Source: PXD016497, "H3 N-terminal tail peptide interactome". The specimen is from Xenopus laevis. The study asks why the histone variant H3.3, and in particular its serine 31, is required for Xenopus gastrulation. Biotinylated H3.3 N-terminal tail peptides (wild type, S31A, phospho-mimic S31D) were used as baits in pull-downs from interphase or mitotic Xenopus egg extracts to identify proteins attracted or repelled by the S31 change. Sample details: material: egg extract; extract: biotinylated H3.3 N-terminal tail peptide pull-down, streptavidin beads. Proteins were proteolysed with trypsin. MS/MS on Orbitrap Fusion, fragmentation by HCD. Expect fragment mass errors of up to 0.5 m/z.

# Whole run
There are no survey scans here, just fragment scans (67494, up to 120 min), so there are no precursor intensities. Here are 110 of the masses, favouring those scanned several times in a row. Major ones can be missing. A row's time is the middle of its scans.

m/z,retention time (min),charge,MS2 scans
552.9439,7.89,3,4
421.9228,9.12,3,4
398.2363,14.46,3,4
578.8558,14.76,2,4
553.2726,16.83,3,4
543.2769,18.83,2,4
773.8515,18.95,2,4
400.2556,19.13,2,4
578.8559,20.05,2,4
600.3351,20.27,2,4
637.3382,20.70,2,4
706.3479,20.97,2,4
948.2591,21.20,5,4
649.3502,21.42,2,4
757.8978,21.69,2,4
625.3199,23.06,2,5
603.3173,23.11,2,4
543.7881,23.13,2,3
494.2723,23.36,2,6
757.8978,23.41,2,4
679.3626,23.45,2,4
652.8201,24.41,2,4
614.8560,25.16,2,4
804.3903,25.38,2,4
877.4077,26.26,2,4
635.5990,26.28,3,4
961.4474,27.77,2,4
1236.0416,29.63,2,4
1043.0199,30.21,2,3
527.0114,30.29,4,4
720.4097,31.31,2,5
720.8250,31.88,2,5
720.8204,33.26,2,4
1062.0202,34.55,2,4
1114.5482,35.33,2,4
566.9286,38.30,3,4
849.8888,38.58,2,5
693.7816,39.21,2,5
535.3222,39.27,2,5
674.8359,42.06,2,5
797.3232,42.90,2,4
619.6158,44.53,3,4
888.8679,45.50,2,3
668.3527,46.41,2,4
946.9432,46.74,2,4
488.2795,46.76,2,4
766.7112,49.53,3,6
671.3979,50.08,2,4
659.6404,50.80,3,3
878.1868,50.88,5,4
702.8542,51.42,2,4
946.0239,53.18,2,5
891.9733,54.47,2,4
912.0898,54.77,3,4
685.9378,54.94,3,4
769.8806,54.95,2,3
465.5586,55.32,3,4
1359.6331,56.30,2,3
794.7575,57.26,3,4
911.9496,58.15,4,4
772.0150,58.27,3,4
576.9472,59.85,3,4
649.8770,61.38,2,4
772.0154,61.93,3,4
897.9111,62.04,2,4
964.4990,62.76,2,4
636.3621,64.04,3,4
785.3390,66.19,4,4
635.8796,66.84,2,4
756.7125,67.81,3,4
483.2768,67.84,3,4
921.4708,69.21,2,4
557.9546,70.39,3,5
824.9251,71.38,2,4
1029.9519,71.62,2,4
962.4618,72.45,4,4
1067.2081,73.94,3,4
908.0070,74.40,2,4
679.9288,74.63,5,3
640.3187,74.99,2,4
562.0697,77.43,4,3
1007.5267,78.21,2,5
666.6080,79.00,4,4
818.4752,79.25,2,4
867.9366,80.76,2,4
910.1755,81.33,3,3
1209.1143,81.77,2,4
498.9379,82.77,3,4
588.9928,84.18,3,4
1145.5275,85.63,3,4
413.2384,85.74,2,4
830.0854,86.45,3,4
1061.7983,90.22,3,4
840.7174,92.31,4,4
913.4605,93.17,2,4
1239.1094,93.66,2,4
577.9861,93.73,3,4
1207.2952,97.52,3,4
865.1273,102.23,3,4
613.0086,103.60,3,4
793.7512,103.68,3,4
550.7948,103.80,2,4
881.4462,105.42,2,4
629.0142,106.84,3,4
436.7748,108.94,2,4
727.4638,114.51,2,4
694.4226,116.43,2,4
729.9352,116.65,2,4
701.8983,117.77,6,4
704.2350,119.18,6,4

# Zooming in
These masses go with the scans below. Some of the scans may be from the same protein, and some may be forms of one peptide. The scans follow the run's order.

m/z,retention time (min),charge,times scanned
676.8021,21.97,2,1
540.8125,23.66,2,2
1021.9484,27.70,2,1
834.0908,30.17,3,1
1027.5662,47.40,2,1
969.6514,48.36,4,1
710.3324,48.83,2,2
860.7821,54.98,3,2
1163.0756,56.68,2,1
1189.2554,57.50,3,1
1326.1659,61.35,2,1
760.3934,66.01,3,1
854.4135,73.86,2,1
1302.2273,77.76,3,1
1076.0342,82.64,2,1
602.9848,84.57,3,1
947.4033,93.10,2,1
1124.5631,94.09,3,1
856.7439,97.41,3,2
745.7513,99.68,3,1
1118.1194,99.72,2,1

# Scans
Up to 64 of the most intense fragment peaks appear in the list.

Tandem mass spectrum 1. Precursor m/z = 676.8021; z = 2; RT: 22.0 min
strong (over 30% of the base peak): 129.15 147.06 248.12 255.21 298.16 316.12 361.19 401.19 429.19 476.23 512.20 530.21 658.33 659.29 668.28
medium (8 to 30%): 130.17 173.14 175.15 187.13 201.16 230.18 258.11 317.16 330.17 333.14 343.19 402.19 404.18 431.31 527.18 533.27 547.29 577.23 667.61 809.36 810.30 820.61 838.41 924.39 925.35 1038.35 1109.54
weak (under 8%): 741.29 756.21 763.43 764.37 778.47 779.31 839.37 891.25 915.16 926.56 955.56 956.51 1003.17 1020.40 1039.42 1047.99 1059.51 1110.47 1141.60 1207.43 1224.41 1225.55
Matched peaks: y1 +K at 147.06, y3 +GE at 333.14, y4 +A at 404.18, y5 +E at 533.27, y7 +LY at 809.36, y8 +D at 924.39, y9 +N at 1038.35, y10 +A at 1109.54, y11 +D at 1224.41, b4 at 429.19, y1-H2O at 129.15, y2-H2O at 258.11, y11-NH3 at 1207.43, b3-NH3 at 298.16, b5-NH3 at 527.18, b10-H2O at 1059.51, a4 at 401.19, prec-H2O(2+) at 667.61, y8 13C at 925.35, y9 13C at 1039.42, y10 13C at 1110.47, y11 13C at 1225.55
Leading candidate: QDANDLYEAGEK
How sure: 99%
Alternative assignments: none close

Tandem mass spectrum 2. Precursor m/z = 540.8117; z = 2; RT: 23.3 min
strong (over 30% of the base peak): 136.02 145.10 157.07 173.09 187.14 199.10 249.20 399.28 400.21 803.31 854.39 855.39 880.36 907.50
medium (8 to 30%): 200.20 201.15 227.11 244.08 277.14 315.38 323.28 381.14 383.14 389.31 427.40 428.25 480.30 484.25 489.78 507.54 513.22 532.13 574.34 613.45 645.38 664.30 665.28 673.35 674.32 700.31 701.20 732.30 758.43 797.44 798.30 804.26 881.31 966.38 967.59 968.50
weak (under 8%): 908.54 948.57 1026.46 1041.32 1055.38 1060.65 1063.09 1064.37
Matched peaks: y3 +PQR at 400.21, y5 +NV at 613.45, y6 +S at 700.31, y7 +P at 797.44, y7(2+) at 399.28, y8 +G at 854.39, y9(2+) +L at 484.25, b2 +IL at 227.11, b4 +GP at 381.14, y1-H2O at 157.07, y3-NH3 at 383.14, b7-NH3 at 664.30, a2 at 199.10, y6 13C at 701.20, y8 13C at 855.39
Leading candidate: ILGPSNVPQR
How sure: 99%
Alternative assignments: none close

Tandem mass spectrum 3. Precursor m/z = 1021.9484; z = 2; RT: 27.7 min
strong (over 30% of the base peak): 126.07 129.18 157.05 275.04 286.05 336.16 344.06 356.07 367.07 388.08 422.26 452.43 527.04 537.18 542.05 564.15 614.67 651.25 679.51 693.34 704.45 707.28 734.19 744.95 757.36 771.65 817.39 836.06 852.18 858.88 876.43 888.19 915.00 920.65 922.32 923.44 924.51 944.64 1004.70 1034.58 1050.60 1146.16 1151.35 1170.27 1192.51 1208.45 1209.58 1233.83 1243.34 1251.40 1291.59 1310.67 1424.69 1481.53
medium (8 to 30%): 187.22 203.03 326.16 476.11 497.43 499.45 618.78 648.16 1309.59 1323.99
Matched peaks: y2 +QK at 275.04, y3 +F at 422.26, y4 +D at 537.18, y6 +GL at 707.28, y8 +TN at 922.32, y9 +Q at 1050.60, y10 +T at 1151.35, y11 +G at 1208.45, y12 +T at 1309.59, b8 at 734.19, b2-H2O at 157.05, b3-H2O at 286.05, y8 13C at 923.44, y11 13C at 1209.58
Leading candidate: SSESGDGNTGTQTNGLDFQK
How sure: 90%
Alternative assignments: none close

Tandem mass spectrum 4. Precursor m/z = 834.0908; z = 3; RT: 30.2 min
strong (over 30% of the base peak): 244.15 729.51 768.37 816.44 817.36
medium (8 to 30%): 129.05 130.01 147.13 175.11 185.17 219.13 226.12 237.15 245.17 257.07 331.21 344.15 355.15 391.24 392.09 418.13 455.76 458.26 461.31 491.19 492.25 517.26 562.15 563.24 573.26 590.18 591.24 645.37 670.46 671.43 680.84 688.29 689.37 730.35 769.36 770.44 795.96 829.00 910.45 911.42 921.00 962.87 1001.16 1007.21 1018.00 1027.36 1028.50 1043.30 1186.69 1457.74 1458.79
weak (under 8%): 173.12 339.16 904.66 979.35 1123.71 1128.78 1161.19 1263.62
Matched peaks: y1 +K at 147.13, y3 +PS at 331.21, y4 +W at 517.26, y5 +K at 645.37, y8 +PPA at 910.45, y8(2+) at 455.76, y11 +PQQ at 1263.62, y12(2+) +P at 680.84, y13 +P at 1457.74, y13(2+) at 729.51, y18(2+) at 1007.21, b10 at 1043.30, b15(2+) at 795.96, y1-H2O at 129.05, a2 at 173.12
Leading candidate: EASSLGNQQQPPPQQPPAKWPSK
How sure: 85%
Alternative assignments: anything else - 15%

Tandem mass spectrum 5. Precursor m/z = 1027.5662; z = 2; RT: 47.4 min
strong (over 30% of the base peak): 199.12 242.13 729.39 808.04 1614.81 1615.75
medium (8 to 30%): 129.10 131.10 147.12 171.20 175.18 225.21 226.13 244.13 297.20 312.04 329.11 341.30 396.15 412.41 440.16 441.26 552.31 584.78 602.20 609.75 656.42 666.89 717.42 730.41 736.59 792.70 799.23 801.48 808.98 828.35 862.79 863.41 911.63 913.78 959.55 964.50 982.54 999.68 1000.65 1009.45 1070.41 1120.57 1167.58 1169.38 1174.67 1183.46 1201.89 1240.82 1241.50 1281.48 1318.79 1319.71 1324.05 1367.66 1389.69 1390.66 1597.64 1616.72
Matched peaks: y1 +K at 147.12, y7 at 730.41, y8 +A at 801.48, y10 +GT at 959.55, y12 +SQ at 1174.67, y14 +GS at 1318.79, y15 +A at 1389.69, y17 +PQ at 1614.81, y17(2+) at 808.04, b2 +VV at 199.12, b4 +LQ at 440.16, y1-H2O at 129.10, b9-NH3 at 863.41, a2 at 171.20, y14 13C at 1319.71, y15 13C at 1390.66, y17 13C at 1615.75
Leading candidate: VVLQPQAGSSQGTAQGLSVVK
How sure: 99%
Alternative assignments: none close

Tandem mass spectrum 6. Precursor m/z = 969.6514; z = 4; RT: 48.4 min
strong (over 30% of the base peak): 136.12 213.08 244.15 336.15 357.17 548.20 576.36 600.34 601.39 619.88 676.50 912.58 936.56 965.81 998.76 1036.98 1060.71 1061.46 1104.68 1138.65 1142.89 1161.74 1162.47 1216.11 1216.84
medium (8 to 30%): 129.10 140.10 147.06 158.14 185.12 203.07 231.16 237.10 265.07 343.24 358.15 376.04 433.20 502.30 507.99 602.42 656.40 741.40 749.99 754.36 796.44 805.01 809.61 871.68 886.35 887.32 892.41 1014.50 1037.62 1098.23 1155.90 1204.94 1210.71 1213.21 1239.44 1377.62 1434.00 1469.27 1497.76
Matched peaks: none made
Leading candidate: no peptide assigned

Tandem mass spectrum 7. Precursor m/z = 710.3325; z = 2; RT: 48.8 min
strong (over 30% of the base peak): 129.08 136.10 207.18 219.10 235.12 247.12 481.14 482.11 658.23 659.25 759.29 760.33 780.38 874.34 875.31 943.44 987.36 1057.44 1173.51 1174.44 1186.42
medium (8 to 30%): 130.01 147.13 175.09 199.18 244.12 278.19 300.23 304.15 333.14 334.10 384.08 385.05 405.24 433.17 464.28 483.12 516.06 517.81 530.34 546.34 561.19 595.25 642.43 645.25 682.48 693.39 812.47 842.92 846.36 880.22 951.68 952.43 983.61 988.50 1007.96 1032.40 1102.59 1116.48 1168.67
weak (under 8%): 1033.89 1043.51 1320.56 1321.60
Matched peaks: y1 +R at 175.09, y2 +C at 278.19, y5 +GPE at 561.19, y6 +P at 658.23, y7 +T at 759.29, y8 +D at 874.34, y9 +I at 987.36, y10 +E at 1116.48, y11 +G at 1173.51, y12 +F at 1320.56, b2 +VF at 247.12, b3 +G at 304.15, b4 +E at 433.17, b5 +I at 546.34, a2 at 219.10, a4 at 405.24, y6 13C at 659.25, y7 13C at 760.33, y8 13C at 875.31, y9 13C at 988.50, y12 13C at 1321.60
Leading candidate: VFGEIDTPGPECR
How sure: 99%
Alternative assignments: none close

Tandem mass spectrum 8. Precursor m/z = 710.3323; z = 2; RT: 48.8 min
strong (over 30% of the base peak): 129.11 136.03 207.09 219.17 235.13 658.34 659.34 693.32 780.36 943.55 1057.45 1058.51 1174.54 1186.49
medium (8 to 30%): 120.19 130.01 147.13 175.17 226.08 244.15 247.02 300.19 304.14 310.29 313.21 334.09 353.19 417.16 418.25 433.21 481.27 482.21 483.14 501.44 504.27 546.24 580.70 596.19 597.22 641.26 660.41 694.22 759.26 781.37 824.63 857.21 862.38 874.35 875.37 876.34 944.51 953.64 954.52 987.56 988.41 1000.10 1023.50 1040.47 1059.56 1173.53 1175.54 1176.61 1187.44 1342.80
The same precursor as scan 7 and at about the same time. Recurring here: that scan's b4, b5, y1, y6, y7, y8, y9 and y11.
Matched peaks: y1 +R at 175.17, y4 +PEC at 504.27, y6 +PG at 658.34, y7 +T at 759.26, y8 +D at 874.35, y9 +I at 987.56, y11 +GE at 1173.53, b2 +VF at 247.02, b3 +G at 304.14, b4 +E at 433.21, b5 +I at 546.24, y6-NH3 at 641.26, a2 at 219.17, immonium F at 120.19
Leading candidate: VFGEIDTPGPECR
How sure: 99%
Alternative assignments: none close

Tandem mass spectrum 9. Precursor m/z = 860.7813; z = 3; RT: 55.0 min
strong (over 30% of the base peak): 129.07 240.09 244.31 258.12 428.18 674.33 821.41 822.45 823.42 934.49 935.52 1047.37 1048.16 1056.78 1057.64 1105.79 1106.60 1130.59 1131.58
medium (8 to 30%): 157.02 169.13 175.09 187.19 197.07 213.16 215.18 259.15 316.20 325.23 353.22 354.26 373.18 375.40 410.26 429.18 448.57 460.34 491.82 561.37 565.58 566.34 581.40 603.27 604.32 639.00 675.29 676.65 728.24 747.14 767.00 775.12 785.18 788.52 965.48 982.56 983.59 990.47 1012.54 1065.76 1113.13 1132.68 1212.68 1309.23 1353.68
Matched peaks: y1 +R at 175.09, y6 at 603.27, y7 +A at 674.33, y8 +F at 821.41, y9 +I at 934.49, y11 +PV at 1130.59, y15(2+) at 785.18, y20(2+) at 1105.79, y22(2+) +TI at 1212.68, b3 +GVT at 258.12, b6(2+) +IPY at 316.20, b9 +RPK at 1012.54, y19-H2O(2+) at 1048.16, y21-H3PO4(2+) at 1113.13, b3-H2O at 240.09, b4-H2O at 353.22, a2 at 129.07, b2 or y1-H2O at 157.02, b15-H3PO4(2+) or y21(3+) at 775.12, y20-H3PO4(2+) or y19(2+) at 1056.78, y6 13C at 604.32, y7 13C at 675.29, y9 13C at 935.52
Leading candidate: GVTIPYRPKPSSS(+79.97)PVIFAGGQVSR
How sure: 65%
Alternative assignments: GVTIPYRPKPS(+79.97)SSPVIFAGGQVSR - 15%; GVTIPYRPKPSS(+79.97)SPVIFAGGQVSR - 10%
Localization is not certain.

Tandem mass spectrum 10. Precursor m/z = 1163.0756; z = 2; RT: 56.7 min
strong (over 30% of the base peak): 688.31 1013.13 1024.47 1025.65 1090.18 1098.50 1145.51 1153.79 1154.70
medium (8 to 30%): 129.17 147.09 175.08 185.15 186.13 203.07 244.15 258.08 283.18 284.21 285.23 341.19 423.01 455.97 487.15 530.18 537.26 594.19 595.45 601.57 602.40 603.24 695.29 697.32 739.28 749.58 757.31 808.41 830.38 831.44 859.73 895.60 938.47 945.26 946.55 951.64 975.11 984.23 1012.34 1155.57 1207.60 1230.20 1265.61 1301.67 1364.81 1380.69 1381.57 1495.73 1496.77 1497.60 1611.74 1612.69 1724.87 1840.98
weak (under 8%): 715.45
Matched peaks: y1 +K at 147.09, y4 +NFE at 537.26, y5 +G at 594.19, y6 +T at 695.29, y7 +L at 808.41, y9 +SE at 1024.47, y11 +LK at 1265.61, y12 +D at 1380.69, y13 +D at 1495.73, y17(2+) at 984.23, b2 +TT at 203.07, b5 +VGK at 487.15, b6 +D at 602.40, b7 +L at 715.45, b8 +D at 830.38, b12 at 1301.67, b19(2+) at 1025.65, b20(2+) +E at 1090.18, y2-H2O at 258.08, y13-H2O(2+) at 739.28, y17-H2O(2+) at 975.11, b2-H2O at 185.15, b3-H2O at 284.21, b4-H2O at 341.19, b7-H2O at 697.32, a2 at 175.08, a11 at 1145.51, prec-H2O(2+) at 1153.79, b6 13C at 603.24, b8 13C at 831.44, y12 13C at 1381.57, y13 13C at 1496.77
Leading candidate: TTVGKDLDDDLKSELTGNFEK
How sure: 99%
Alternative assignments: none close

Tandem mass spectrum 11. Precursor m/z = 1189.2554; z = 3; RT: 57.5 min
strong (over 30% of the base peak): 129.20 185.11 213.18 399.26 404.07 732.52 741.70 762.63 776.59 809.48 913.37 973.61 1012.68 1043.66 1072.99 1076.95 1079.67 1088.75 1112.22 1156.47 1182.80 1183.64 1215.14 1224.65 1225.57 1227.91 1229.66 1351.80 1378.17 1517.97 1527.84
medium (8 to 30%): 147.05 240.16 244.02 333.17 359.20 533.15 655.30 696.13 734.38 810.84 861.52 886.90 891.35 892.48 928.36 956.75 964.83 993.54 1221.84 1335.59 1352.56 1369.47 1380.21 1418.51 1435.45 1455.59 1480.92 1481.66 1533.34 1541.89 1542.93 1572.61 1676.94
Matched peaks: y1 +K at 147.05, y3 +GE at 333.17, y4 +A at 404.07, y5 +E at 533.15, y6 +Y at 696.13, y7 +L at 809.48, y11 at 1224.65, y13 +KQ at 1480.92, y14(2+) +A at 776.59, y20(2+) at 1112.22, y20(3+) at 741.70, y27(2+) at 1455.59, b2 +VL at 213.18, b4 +VS at 399.26, b16 at 1541.89, b27(2+) at 1378.17, y1-H2O at 129.20, y12-NH3 at 1335.59, b27-H2O(2+) at 1369.47, a2 at 185.11, prec-H2O(3+) at 1182.80, y11 13C at 1225.57, b16 13C at 1542.93
Leading candidate: VLVSLAAGGRDQSSTVNEDLAKQDANDLYEAGEK selected as M+2
How sure: 99%
Alternative assignments: none close

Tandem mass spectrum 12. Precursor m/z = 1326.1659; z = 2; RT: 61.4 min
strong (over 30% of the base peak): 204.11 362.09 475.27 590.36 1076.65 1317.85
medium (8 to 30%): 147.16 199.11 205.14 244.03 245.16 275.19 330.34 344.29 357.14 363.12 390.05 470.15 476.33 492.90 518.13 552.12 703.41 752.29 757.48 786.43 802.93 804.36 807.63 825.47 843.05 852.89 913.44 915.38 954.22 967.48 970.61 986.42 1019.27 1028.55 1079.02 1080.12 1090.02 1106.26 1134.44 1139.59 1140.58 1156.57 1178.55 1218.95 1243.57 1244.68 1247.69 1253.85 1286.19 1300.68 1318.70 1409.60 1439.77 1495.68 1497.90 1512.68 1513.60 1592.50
Matched peaks: y1 +K at 147.16, y2 +G at 204.11, y3 +A at 275.19, y4 +S at 362.09, y5 +I at 475.27, y6 +D at 590.36, y7 +L at 703.41, y8 +T at 804.36, y9 +Y at 967.48, y15 at 1495.68, y21(2+) at 1076.65, b8 at 757.48, b9 +R at 913.44, b10 +D at 1028.55, b11 +Q at 1156.57, b12 +S at 1243.57, b13 +G at 1300.68, b15 +PD at 1512.68, b17(2+) +TA at 843.05, y8-H2O at 786.43, a2 at 199.11, a4 at 357.14, y11 or b11-NH3 at 1139.59, y4 13C at 363.12, y5 13C at 476.33, b12 13C at 1244.68, b15 13C at 1513.60
Leading candidate: LLASDGSLRDQSGPDTAYTLDISAGK
How sure: 99%
Alternative assignments: none close

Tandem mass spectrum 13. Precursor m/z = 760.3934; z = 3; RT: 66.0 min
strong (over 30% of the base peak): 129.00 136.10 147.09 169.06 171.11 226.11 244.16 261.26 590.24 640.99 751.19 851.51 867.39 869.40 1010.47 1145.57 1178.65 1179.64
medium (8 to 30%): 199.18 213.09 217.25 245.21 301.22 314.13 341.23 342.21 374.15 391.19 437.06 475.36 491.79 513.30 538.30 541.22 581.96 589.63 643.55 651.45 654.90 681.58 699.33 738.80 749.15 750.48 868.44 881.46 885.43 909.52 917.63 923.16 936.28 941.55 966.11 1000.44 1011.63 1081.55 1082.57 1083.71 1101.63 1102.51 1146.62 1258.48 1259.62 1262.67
Matched peaks: y1 +K at 147.09, y3 +LM at 391.19, y4 +F at 538.30, y5 +L at 651.45, y7 +TE at 881.46, y8 +E at 1010.47, y9 +A at 1081.55, y10 +P at 1178.65, y10(2+) at 590.24, b5 at 541.22, b7 +SA at 699.33, b9 +SV at 885.43, b10 +D at 1000.44, b11 +T at 1101.63, b15(2+) at 750.48, y1-H2O at 129.00, y3-NH3 at 374.15, y11-NH3 at 1262.67, y17-H2O(2+) at 917.63, b2-NH3 at 226.11, b9-H2O at 867.39, b10-H2O(2+) at 491.79, a5 at 513.30, y8 13C at 1011.63, b11 13C at 1102.51
Leading candidate: KNGQLSASVDTPAETELFLMK
How sure: 99%
Alternative assignments: none close

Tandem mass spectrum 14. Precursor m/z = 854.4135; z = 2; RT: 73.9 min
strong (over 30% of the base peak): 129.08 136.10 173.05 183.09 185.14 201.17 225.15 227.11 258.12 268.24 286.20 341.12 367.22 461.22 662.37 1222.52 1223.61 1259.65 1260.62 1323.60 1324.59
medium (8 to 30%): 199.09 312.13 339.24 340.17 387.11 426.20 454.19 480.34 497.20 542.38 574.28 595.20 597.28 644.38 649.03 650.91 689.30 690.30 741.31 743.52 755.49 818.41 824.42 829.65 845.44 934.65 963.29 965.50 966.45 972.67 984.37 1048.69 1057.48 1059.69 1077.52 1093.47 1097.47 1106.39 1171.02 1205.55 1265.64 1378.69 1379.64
Matched peaks: y3 +WQK at 461.22, y4 +I at 574.28, y5 +D at 689.30, y6 +E at 818.41, y7 +F at 965.50, y8 +Q at 1093.47, y9 +E at 1222.52, y11 +GV at 1378.69, y11(2+) at 690.30, b2 +VT at 201.17, b4 +EG at 387.11, y1-H2O at 129.08, y2-NH3 at 258.12, y9-NH3 at 1205.55, b2-H2O at 183.09, b3-H2O at 312.13, b6-H2O at 597.28, a2 at 173.05, prec-H2O(2+) at 845.44, y7 13C at 966.45, y9 13C at 1223.61, y11 13C at 1379.64
Leading candidate: VTEGVEQFEDIWQK
How sure: 99%
Alternative assignments: none close

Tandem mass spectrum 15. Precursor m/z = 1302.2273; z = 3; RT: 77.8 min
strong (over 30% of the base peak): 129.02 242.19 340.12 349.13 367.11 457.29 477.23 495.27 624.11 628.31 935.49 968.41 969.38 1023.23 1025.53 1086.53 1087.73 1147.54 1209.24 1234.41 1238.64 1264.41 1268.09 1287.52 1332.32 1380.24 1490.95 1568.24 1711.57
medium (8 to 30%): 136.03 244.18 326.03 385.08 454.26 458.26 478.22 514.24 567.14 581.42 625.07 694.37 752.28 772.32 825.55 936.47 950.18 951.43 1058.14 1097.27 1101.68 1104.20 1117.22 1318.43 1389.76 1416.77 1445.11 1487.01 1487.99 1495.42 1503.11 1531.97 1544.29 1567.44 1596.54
Matched peaks: y4 at 457.29, y6 +GN at 628.31, y9 +PQD at 968.41, y18(2+) at 950.18, y20(2+) +FF at 1097.27, y21(2+) +T at 1147.54, y27(2+) at 1445.11, y29(2+) +MD at 1567.44, b4 at 385.08, b16 at 1711.57, y1-H2O at 129.02, b4-H2O at 367.11, b5-H2O at 495.27, b7-H2O at 752.28, y19(2+) or b19-H2O(2+) at 1023.23, immonium Y at 136.03, y4 13C at 458.26, y9 13C at 969.38
Leading candidate: EGPTQEQMDGASFTMTFFGEGYSQGHN(+0.98)PQDGNPNVK selected as M+1
How sure: 45%
Alternative assignments: EGPTQEQMDGASFTMTFFGEGYSQGHNPQDGNPNVK selected as M+2 - 25%; EGPTQEQMDGASFTMTFFGEGYSQ(+0.98)GHNPQDGNPNVK selected as M+1 - 15%; EGPTQEQMDGASFTMTFFGEGYSQGHNPQ(+0.98)DGNPNVK selected as M+1 - 5%
The 1 Da shift has two readings: isotope or deamidation.

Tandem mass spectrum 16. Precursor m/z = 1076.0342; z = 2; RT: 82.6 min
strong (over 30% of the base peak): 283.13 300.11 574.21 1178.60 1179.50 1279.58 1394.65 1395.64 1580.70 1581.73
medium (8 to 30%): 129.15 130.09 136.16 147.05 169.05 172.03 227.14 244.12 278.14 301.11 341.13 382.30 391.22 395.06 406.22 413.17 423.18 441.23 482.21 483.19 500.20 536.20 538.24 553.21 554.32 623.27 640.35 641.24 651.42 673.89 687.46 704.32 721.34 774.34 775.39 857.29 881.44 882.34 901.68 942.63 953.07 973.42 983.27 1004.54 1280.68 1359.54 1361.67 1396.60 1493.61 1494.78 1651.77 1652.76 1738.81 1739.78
Relative to scan 13, the neutral mass is about 128.10 Da lighter. Shared peaks include that scan's y1, y3, y4, y5, y7 and y10. Moved by the same mass: that scan's b5 to 413.17 (b4 here), b11 to 973.42 (b10 here).
Matched peaks: y1 +K at 147.05, y2 +M at 278.14, y3 +L at 391.22, y4 +F at 538.24, y5 +L at 651.42, y7 +TE at 881.44, y10 +PAE at 1178.60, y11 +T at 1279.58, y12 +D at 1394.65, y13 +V at 1493.61, y14 +S at 1580.70, y15 +A at 1651.77, y16 +S at 1738.81, b2 +NG at 172.03, b3 +Q at 300.11, b4 +L at 413.17, b5 +S at 500.20, b10 at 973.42, y1-H2O at 129.15, b3-NH3 at 283.13, b5-H2O at 482.21, b5-NH3 at 483.19, b6-H2O at 553.21, b6-NH3 at 554.32, b7-NH3 at 641.24, b7-H2O or y11(2+) at 640.35, y7 13C at 882.34, y10 13C at 1179.50, y11 13C at 1280.68, y12 13C at 1395.64, y13 13C at 1494.78, y14 13C at 1581.73, y15 13C at 1652.76
Leading candidate: NGQLSASVDTPAETELFLMK
How sure: 99%
Alternative assignments: none close

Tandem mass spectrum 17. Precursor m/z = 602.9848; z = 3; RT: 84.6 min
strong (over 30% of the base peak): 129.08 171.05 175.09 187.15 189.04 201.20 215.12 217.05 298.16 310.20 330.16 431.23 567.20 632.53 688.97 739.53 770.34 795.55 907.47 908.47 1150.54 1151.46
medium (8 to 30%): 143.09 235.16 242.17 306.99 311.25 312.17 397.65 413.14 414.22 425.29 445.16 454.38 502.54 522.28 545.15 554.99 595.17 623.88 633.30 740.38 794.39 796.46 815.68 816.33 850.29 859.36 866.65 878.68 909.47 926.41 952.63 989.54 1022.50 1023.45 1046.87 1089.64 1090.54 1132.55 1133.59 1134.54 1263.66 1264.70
Matched peaks: y1 +R at 175.09, y4 +SFL at 522.28, y6 +TF at 770.34, y7 +H at 907.47, y7(2+) at 454.38, y8 +D at 1022.50, y9 +Q at 1150.54, y10 +L at 1263.66, y10(2+) at 632.53, y11(2+) +I at 688.97, y12(2+) +T at 739.53, b2 +TD at 217.05, b3 +L at 330.16, b4 +T at 431.23, y9-H2O at 1132.55, b3-H2O at 312.17, b4-H2O at 413.14, a2 at 189.04, y8 13C at 1023.45, y9-H2O 13C at 1133.59
Leading candidate: TDLTILQDHTFSFLR
How sure: 99%
Alternative assignments: none close

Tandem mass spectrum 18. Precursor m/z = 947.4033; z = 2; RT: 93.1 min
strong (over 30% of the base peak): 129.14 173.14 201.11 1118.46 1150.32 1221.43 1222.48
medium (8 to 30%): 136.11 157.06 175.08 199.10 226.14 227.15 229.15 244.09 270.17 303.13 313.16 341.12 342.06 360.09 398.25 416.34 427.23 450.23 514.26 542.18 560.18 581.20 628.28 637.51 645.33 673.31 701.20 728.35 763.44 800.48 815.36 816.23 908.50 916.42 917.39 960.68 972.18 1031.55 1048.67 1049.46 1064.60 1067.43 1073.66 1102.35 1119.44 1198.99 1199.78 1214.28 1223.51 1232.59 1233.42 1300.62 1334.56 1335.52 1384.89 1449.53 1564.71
Matched peaks: y1 +R at 175.08, y2 +Q at 303.13, y3 +F at 450.23, y4 +M at 581.20, y5 +F at 728.35, y6 +S at 815.36, y7 +T at 916.42, y8 +D at 1031.55, y9 +S at 1118.46, y10 +C at 1221.43, y11 +I at 1334.56, y12 +D at 1449.53, y13 +D at 1564.71, b2 +SL at 201.11, b5 +EDD at 560.18, b6 +I at 673.31, y1-H2O at 157.06, b4-H2O at 427.23, b5-H2O at 542.18, a2 at 173.14, a6 at 645.33, y7 13C at 917.39, y9 13C at 1119.44, y10 13C at 1222.48, y11 13C at 1335.52
Leading candidate: SLEDDICSDTSFMFQR
How sure: 99%
Alternative assignments: none close

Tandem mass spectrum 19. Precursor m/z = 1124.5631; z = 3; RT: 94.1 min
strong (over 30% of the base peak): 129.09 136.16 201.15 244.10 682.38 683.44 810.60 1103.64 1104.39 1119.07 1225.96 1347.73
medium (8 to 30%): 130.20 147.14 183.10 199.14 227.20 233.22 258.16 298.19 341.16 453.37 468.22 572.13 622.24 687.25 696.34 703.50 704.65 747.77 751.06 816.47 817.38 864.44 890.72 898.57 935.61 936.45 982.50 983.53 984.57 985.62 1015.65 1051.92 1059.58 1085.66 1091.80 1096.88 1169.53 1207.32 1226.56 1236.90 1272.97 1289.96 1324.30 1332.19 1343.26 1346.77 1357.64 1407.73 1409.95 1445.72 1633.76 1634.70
Matched peaks: y6 at 682.38, y7 +K at 810.60, y9 +SS at 984.57, y12(2+) +STA at 622.24, y13 +N at 1357.64, y19(2+) at 982.50, y21(2+) +ED at 1104.39, y22(2+) +E at 1169.53, y23(2+) +L at 1225.96, y24(2+) +K at 1289.96, y25(3+) +D at 898.57, y26(3+) +I at 936.45, y29(3+) +SM(+15.99)I at 1051.92, y12-NH3 at 1226.56, b2-H2O at 201.15, y6 13C at 683.44
Leading candidate: AFSM(+15.99)IIDKLEEDISSSMTNSTASSKPPVTLR
How sure: 90%
Alternative assignments: none close

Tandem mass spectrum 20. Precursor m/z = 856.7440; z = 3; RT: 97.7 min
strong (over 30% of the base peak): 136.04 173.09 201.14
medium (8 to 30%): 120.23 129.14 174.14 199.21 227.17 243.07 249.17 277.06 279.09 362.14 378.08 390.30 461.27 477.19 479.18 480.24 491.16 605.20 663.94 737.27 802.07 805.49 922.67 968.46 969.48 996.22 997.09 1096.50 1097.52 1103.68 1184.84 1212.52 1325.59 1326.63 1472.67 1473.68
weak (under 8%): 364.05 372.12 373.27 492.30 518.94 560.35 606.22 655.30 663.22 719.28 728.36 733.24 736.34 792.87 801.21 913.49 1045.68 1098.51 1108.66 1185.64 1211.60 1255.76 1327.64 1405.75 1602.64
Matched peaks: y4 at 362.14, y5 +D at 477.19, y6 +K at 605.20, y8 +SL at 805.49, y9 +Y at 968.46, y12 +DGA at 1211.60, y13 +N at 1325.59, y13(2+) at 663.22, y17(2+) at 922.67, y18(2+) +F at 996.22, y19(2+) +V at 1045.68, y21(2+) +YD at 1184.84, b2 +SI at 201.14, b3 +Y at 364.05, b4 +D at 479.18, y1-H2O at 129.14, y17-H2O(2+) at 913.49, b5-H2O at 560.35, a2 at 173.09, b12(2+) or y14(2+) at 737.27, b9 or y11 at 1096.50, y14 or b12 at 1472.67, immonium F at 120.23, immonium Y at 136.04, y9 13C at 969.48, y13 13C at 1326.63
Leading candidate: SIYDVFELEFNDGAYSLKDGTGK
How sure: 99%
Alternative assignments: none close

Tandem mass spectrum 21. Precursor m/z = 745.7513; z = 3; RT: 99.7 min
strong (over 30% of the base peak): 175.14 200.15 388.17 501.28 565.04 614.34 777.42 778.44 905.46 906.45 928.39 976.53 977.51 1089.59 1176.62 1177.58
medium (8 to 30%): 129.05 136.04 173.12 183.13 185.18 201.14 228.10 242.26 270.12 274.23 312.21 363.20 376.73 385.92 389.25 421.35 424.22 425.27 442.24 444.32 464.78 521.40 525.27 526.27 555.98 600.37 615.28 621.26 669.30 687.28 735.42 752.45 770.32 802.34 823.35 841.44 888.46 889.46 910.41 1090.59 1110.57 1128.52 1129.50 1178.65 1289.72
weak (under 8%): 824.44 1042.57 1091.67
Matched peaks: y1 +R at 175.14, y2 +V at 274.23, y3 +N at 388.17, y4 +I at 501.28, y5 +L at 614.34, y6 +Y at 777.42, y7 +Q at 905.46, y8 +A at 976.53, y9 +L at 1089.59, y10 +S at 1176.62, y11 +I at 1289.72, b2 +QV at 228.10, b4 +TI at 442.24, b6 +TG at 600.37, b7 +S at 687.28, b4-H2O at 424.22, b5-H2O at 525.27, b5-NH3 at 526.27, b7-H2O at 669.30, b8-H2O at 770.32, b9-H2O at 841.44, b10-H2O at 928.39, b10-H2O(2+) at 464.78, b11-NH3 at 1042.57, b11-H2O(2+) at 521.40, b12-H2O at 1128.52, b12-H2O(2+) at 565.04, b13-H2O(2+) at 621.26, b16-H2O(2+) at 802.34, a2 at 200.15, y7-NH3 or y17-H2O(2+) at 888.46, immonium Y at 136.04, y3 13C at 389.25, y5 13C at 615.28, y6 13C at 778.44, y7 13C at 906.45, y8 13C at 977.51, y9 13C at 1090.59, b12-H2O 13C at 1129.50, y10 13C at 1177.58
Leading candidate: QVTITGSTASISLAQYLINVR
How sure: 99%
Alternative assignments: none close

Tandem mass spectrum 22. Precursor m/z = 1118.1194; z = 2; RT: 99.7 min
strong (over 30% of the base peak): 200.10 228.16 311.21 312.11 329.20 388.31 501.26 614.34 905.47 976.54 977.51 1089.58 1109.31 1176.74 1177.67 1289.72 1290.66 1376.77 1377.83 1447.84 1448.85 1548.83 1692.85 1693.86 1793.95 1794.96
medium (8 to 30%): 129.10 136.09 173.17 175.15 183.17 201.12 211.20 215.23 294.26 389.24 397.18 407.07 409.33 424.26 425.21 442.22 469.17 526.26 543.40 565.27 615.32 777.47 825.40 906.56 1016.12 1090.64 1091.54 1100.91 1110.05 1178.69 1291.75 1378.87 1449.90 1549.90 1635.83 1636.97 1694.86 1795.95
The same neutral mass as scan 21, at another charge and at about the same time. Recurring here: that scan's y4, y5, y6, y7, y8, y9, y10 and y11.
Matched peaks: y1 +R at 175.15, y3 +NV at 388.31, y4 +I at 501.26, y5 +L at 614.34, y6 +Y at 777.47, y7 +Q at 905.47, y8 +A at 976.54, y9 +L at 1089.58, y10 +S at 1176.74, y11 +I at 1289.72, y12 +S at 1376.77, y13 +A at 1447.84, y14 +T at 1548.83, y15 +S at 1635.83, y16 +G at 1692.85, y17 +T at 1793.95, b2 +QV at 228.16, b3 +T at 329.20, b4 +I at 442.22, b5 +T at 543.40, b2-NH3 at 211.20, b3-H2O at 311.21, b4-H2O at 424.26, b5-NH3 at 526.26, a2 at 200.10, prec-H2O(2+) at 1109.31, prec-NH3(2+) at 1110.05, immonium Y at 136.09, y5 13C at 615.32, y9 13C at 1090.64, y10 13C at 1177.67, y11 13C at 1290.66, y12 13C at 1377.83, y13 13C at 1448.85, y14 13C at 1549.90, y15 13C at 1636.97, y16 13C at 1693.86, y17 13C at 1794.96
Leading candidate: QVTITGSTASISLAQYLINVR
How sure: 99%
Alternative assignments: none close

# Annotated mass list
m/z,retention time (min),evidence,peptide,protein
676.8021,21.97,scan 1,QDANDLYEAGEK,anxa4.L
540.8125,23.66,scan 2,ILGPSNVPQR,aurka-a (or a close relative)
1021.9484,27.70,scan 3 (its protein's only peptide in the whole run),SSESGDGNTGTQTNGLDFQK,pou2f1.L (rests on one peptide)
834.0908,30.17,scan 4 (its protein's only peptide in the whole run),EASSLGNQQQPPPQQPPAKWPSK,rc3h1 (rests on one peptide)
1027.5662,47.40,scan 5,VVLQPQAGSSQGTAQGLSVVK,chd8.S
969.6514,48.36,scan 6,not assigned,-
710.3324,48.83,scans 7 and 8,VFGEIDTPGPECR,FSCN1
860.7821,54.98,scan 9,GVTIPYRPKPSSS(+79.97)PVIFAGGQVSR (site uncertain),pcbp3.L
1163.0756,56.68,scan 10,TTVGKDLDDDLKSELTGNFEK,anxa4.L
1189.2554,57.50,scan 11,VLVSLAAGGRDQSSTVNEDLAKQDANDLYEAGEK selected as M+2,anxa4.L
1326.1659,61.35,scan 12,LLASDGSLRDQSGPDTAYTLDISAGK,FSCN1
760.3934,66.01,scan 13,KNGQLSASVDTPAETELFLMK,FSCN1
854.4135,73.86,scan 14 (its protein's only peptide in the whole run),VTEGVEQFEDIWQK,cnot3.L (rests on one peptide)
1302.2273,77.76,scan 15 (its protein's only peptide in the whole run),EGPTQEQMDGASFTMTFFGEGYSQGHN(+0.98)PQDGNPNVK selected as M+1 (uncertain),Saccharopine dehydrogenase-like oxidoreductase (Q6GLY0) (rests on one peptide)
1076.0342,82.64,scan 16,NGQLSASVDTPAETELFLMK,FSCN1
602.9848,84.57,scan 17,TDLTILQDHTFSFLR,chd8.S
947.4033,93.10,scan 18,SLEDDICSDTSFMFQR,anxa4.L
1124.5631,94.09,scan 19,AFSM(+15.99)IIDKLEEDISSSMTNSTASSKPPVTLR,pcbp3.L
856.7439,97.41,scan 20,SIYDVFELEFNDGAYSLKDGTGK,FSCN1
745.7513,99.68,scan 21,QVTITGSTASISLAQYLINVR,pcbp3.L
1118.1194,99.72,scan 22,QVTITGSTASISLAQYLINVR,pcbp3.L

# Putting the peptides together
- Scans 1, 10, 11 and 18: 4 peptides of Annexin (anxa4.L, Q90X16). These scans cover residues 60-80 and 137-186 of its 321 residues.
- Scans 5 and 17: 2 peptides of Chromodomain-helicase-DNA-binding protein 8 (chd8.S, A0A8J0U9Q1). These scans cover residues 344-364 and 1891-1905 of its 2341 residues.
- Scans 7, 8, 12, 13, 16 and 20: 5 peptides of Fascin (FSCN1, Q6AZJ6). These scans cover residues 88-100, 204-229, 368-388 and 418-440 of its 502 residues.
- Scans 9, 19, 21 and 22: 3 peptides of K Homology domain-containing protein (pcbp3.L, A0A974DR24). These scans cover residues 71-101, 173-196 and 322-342 of its 353 residues.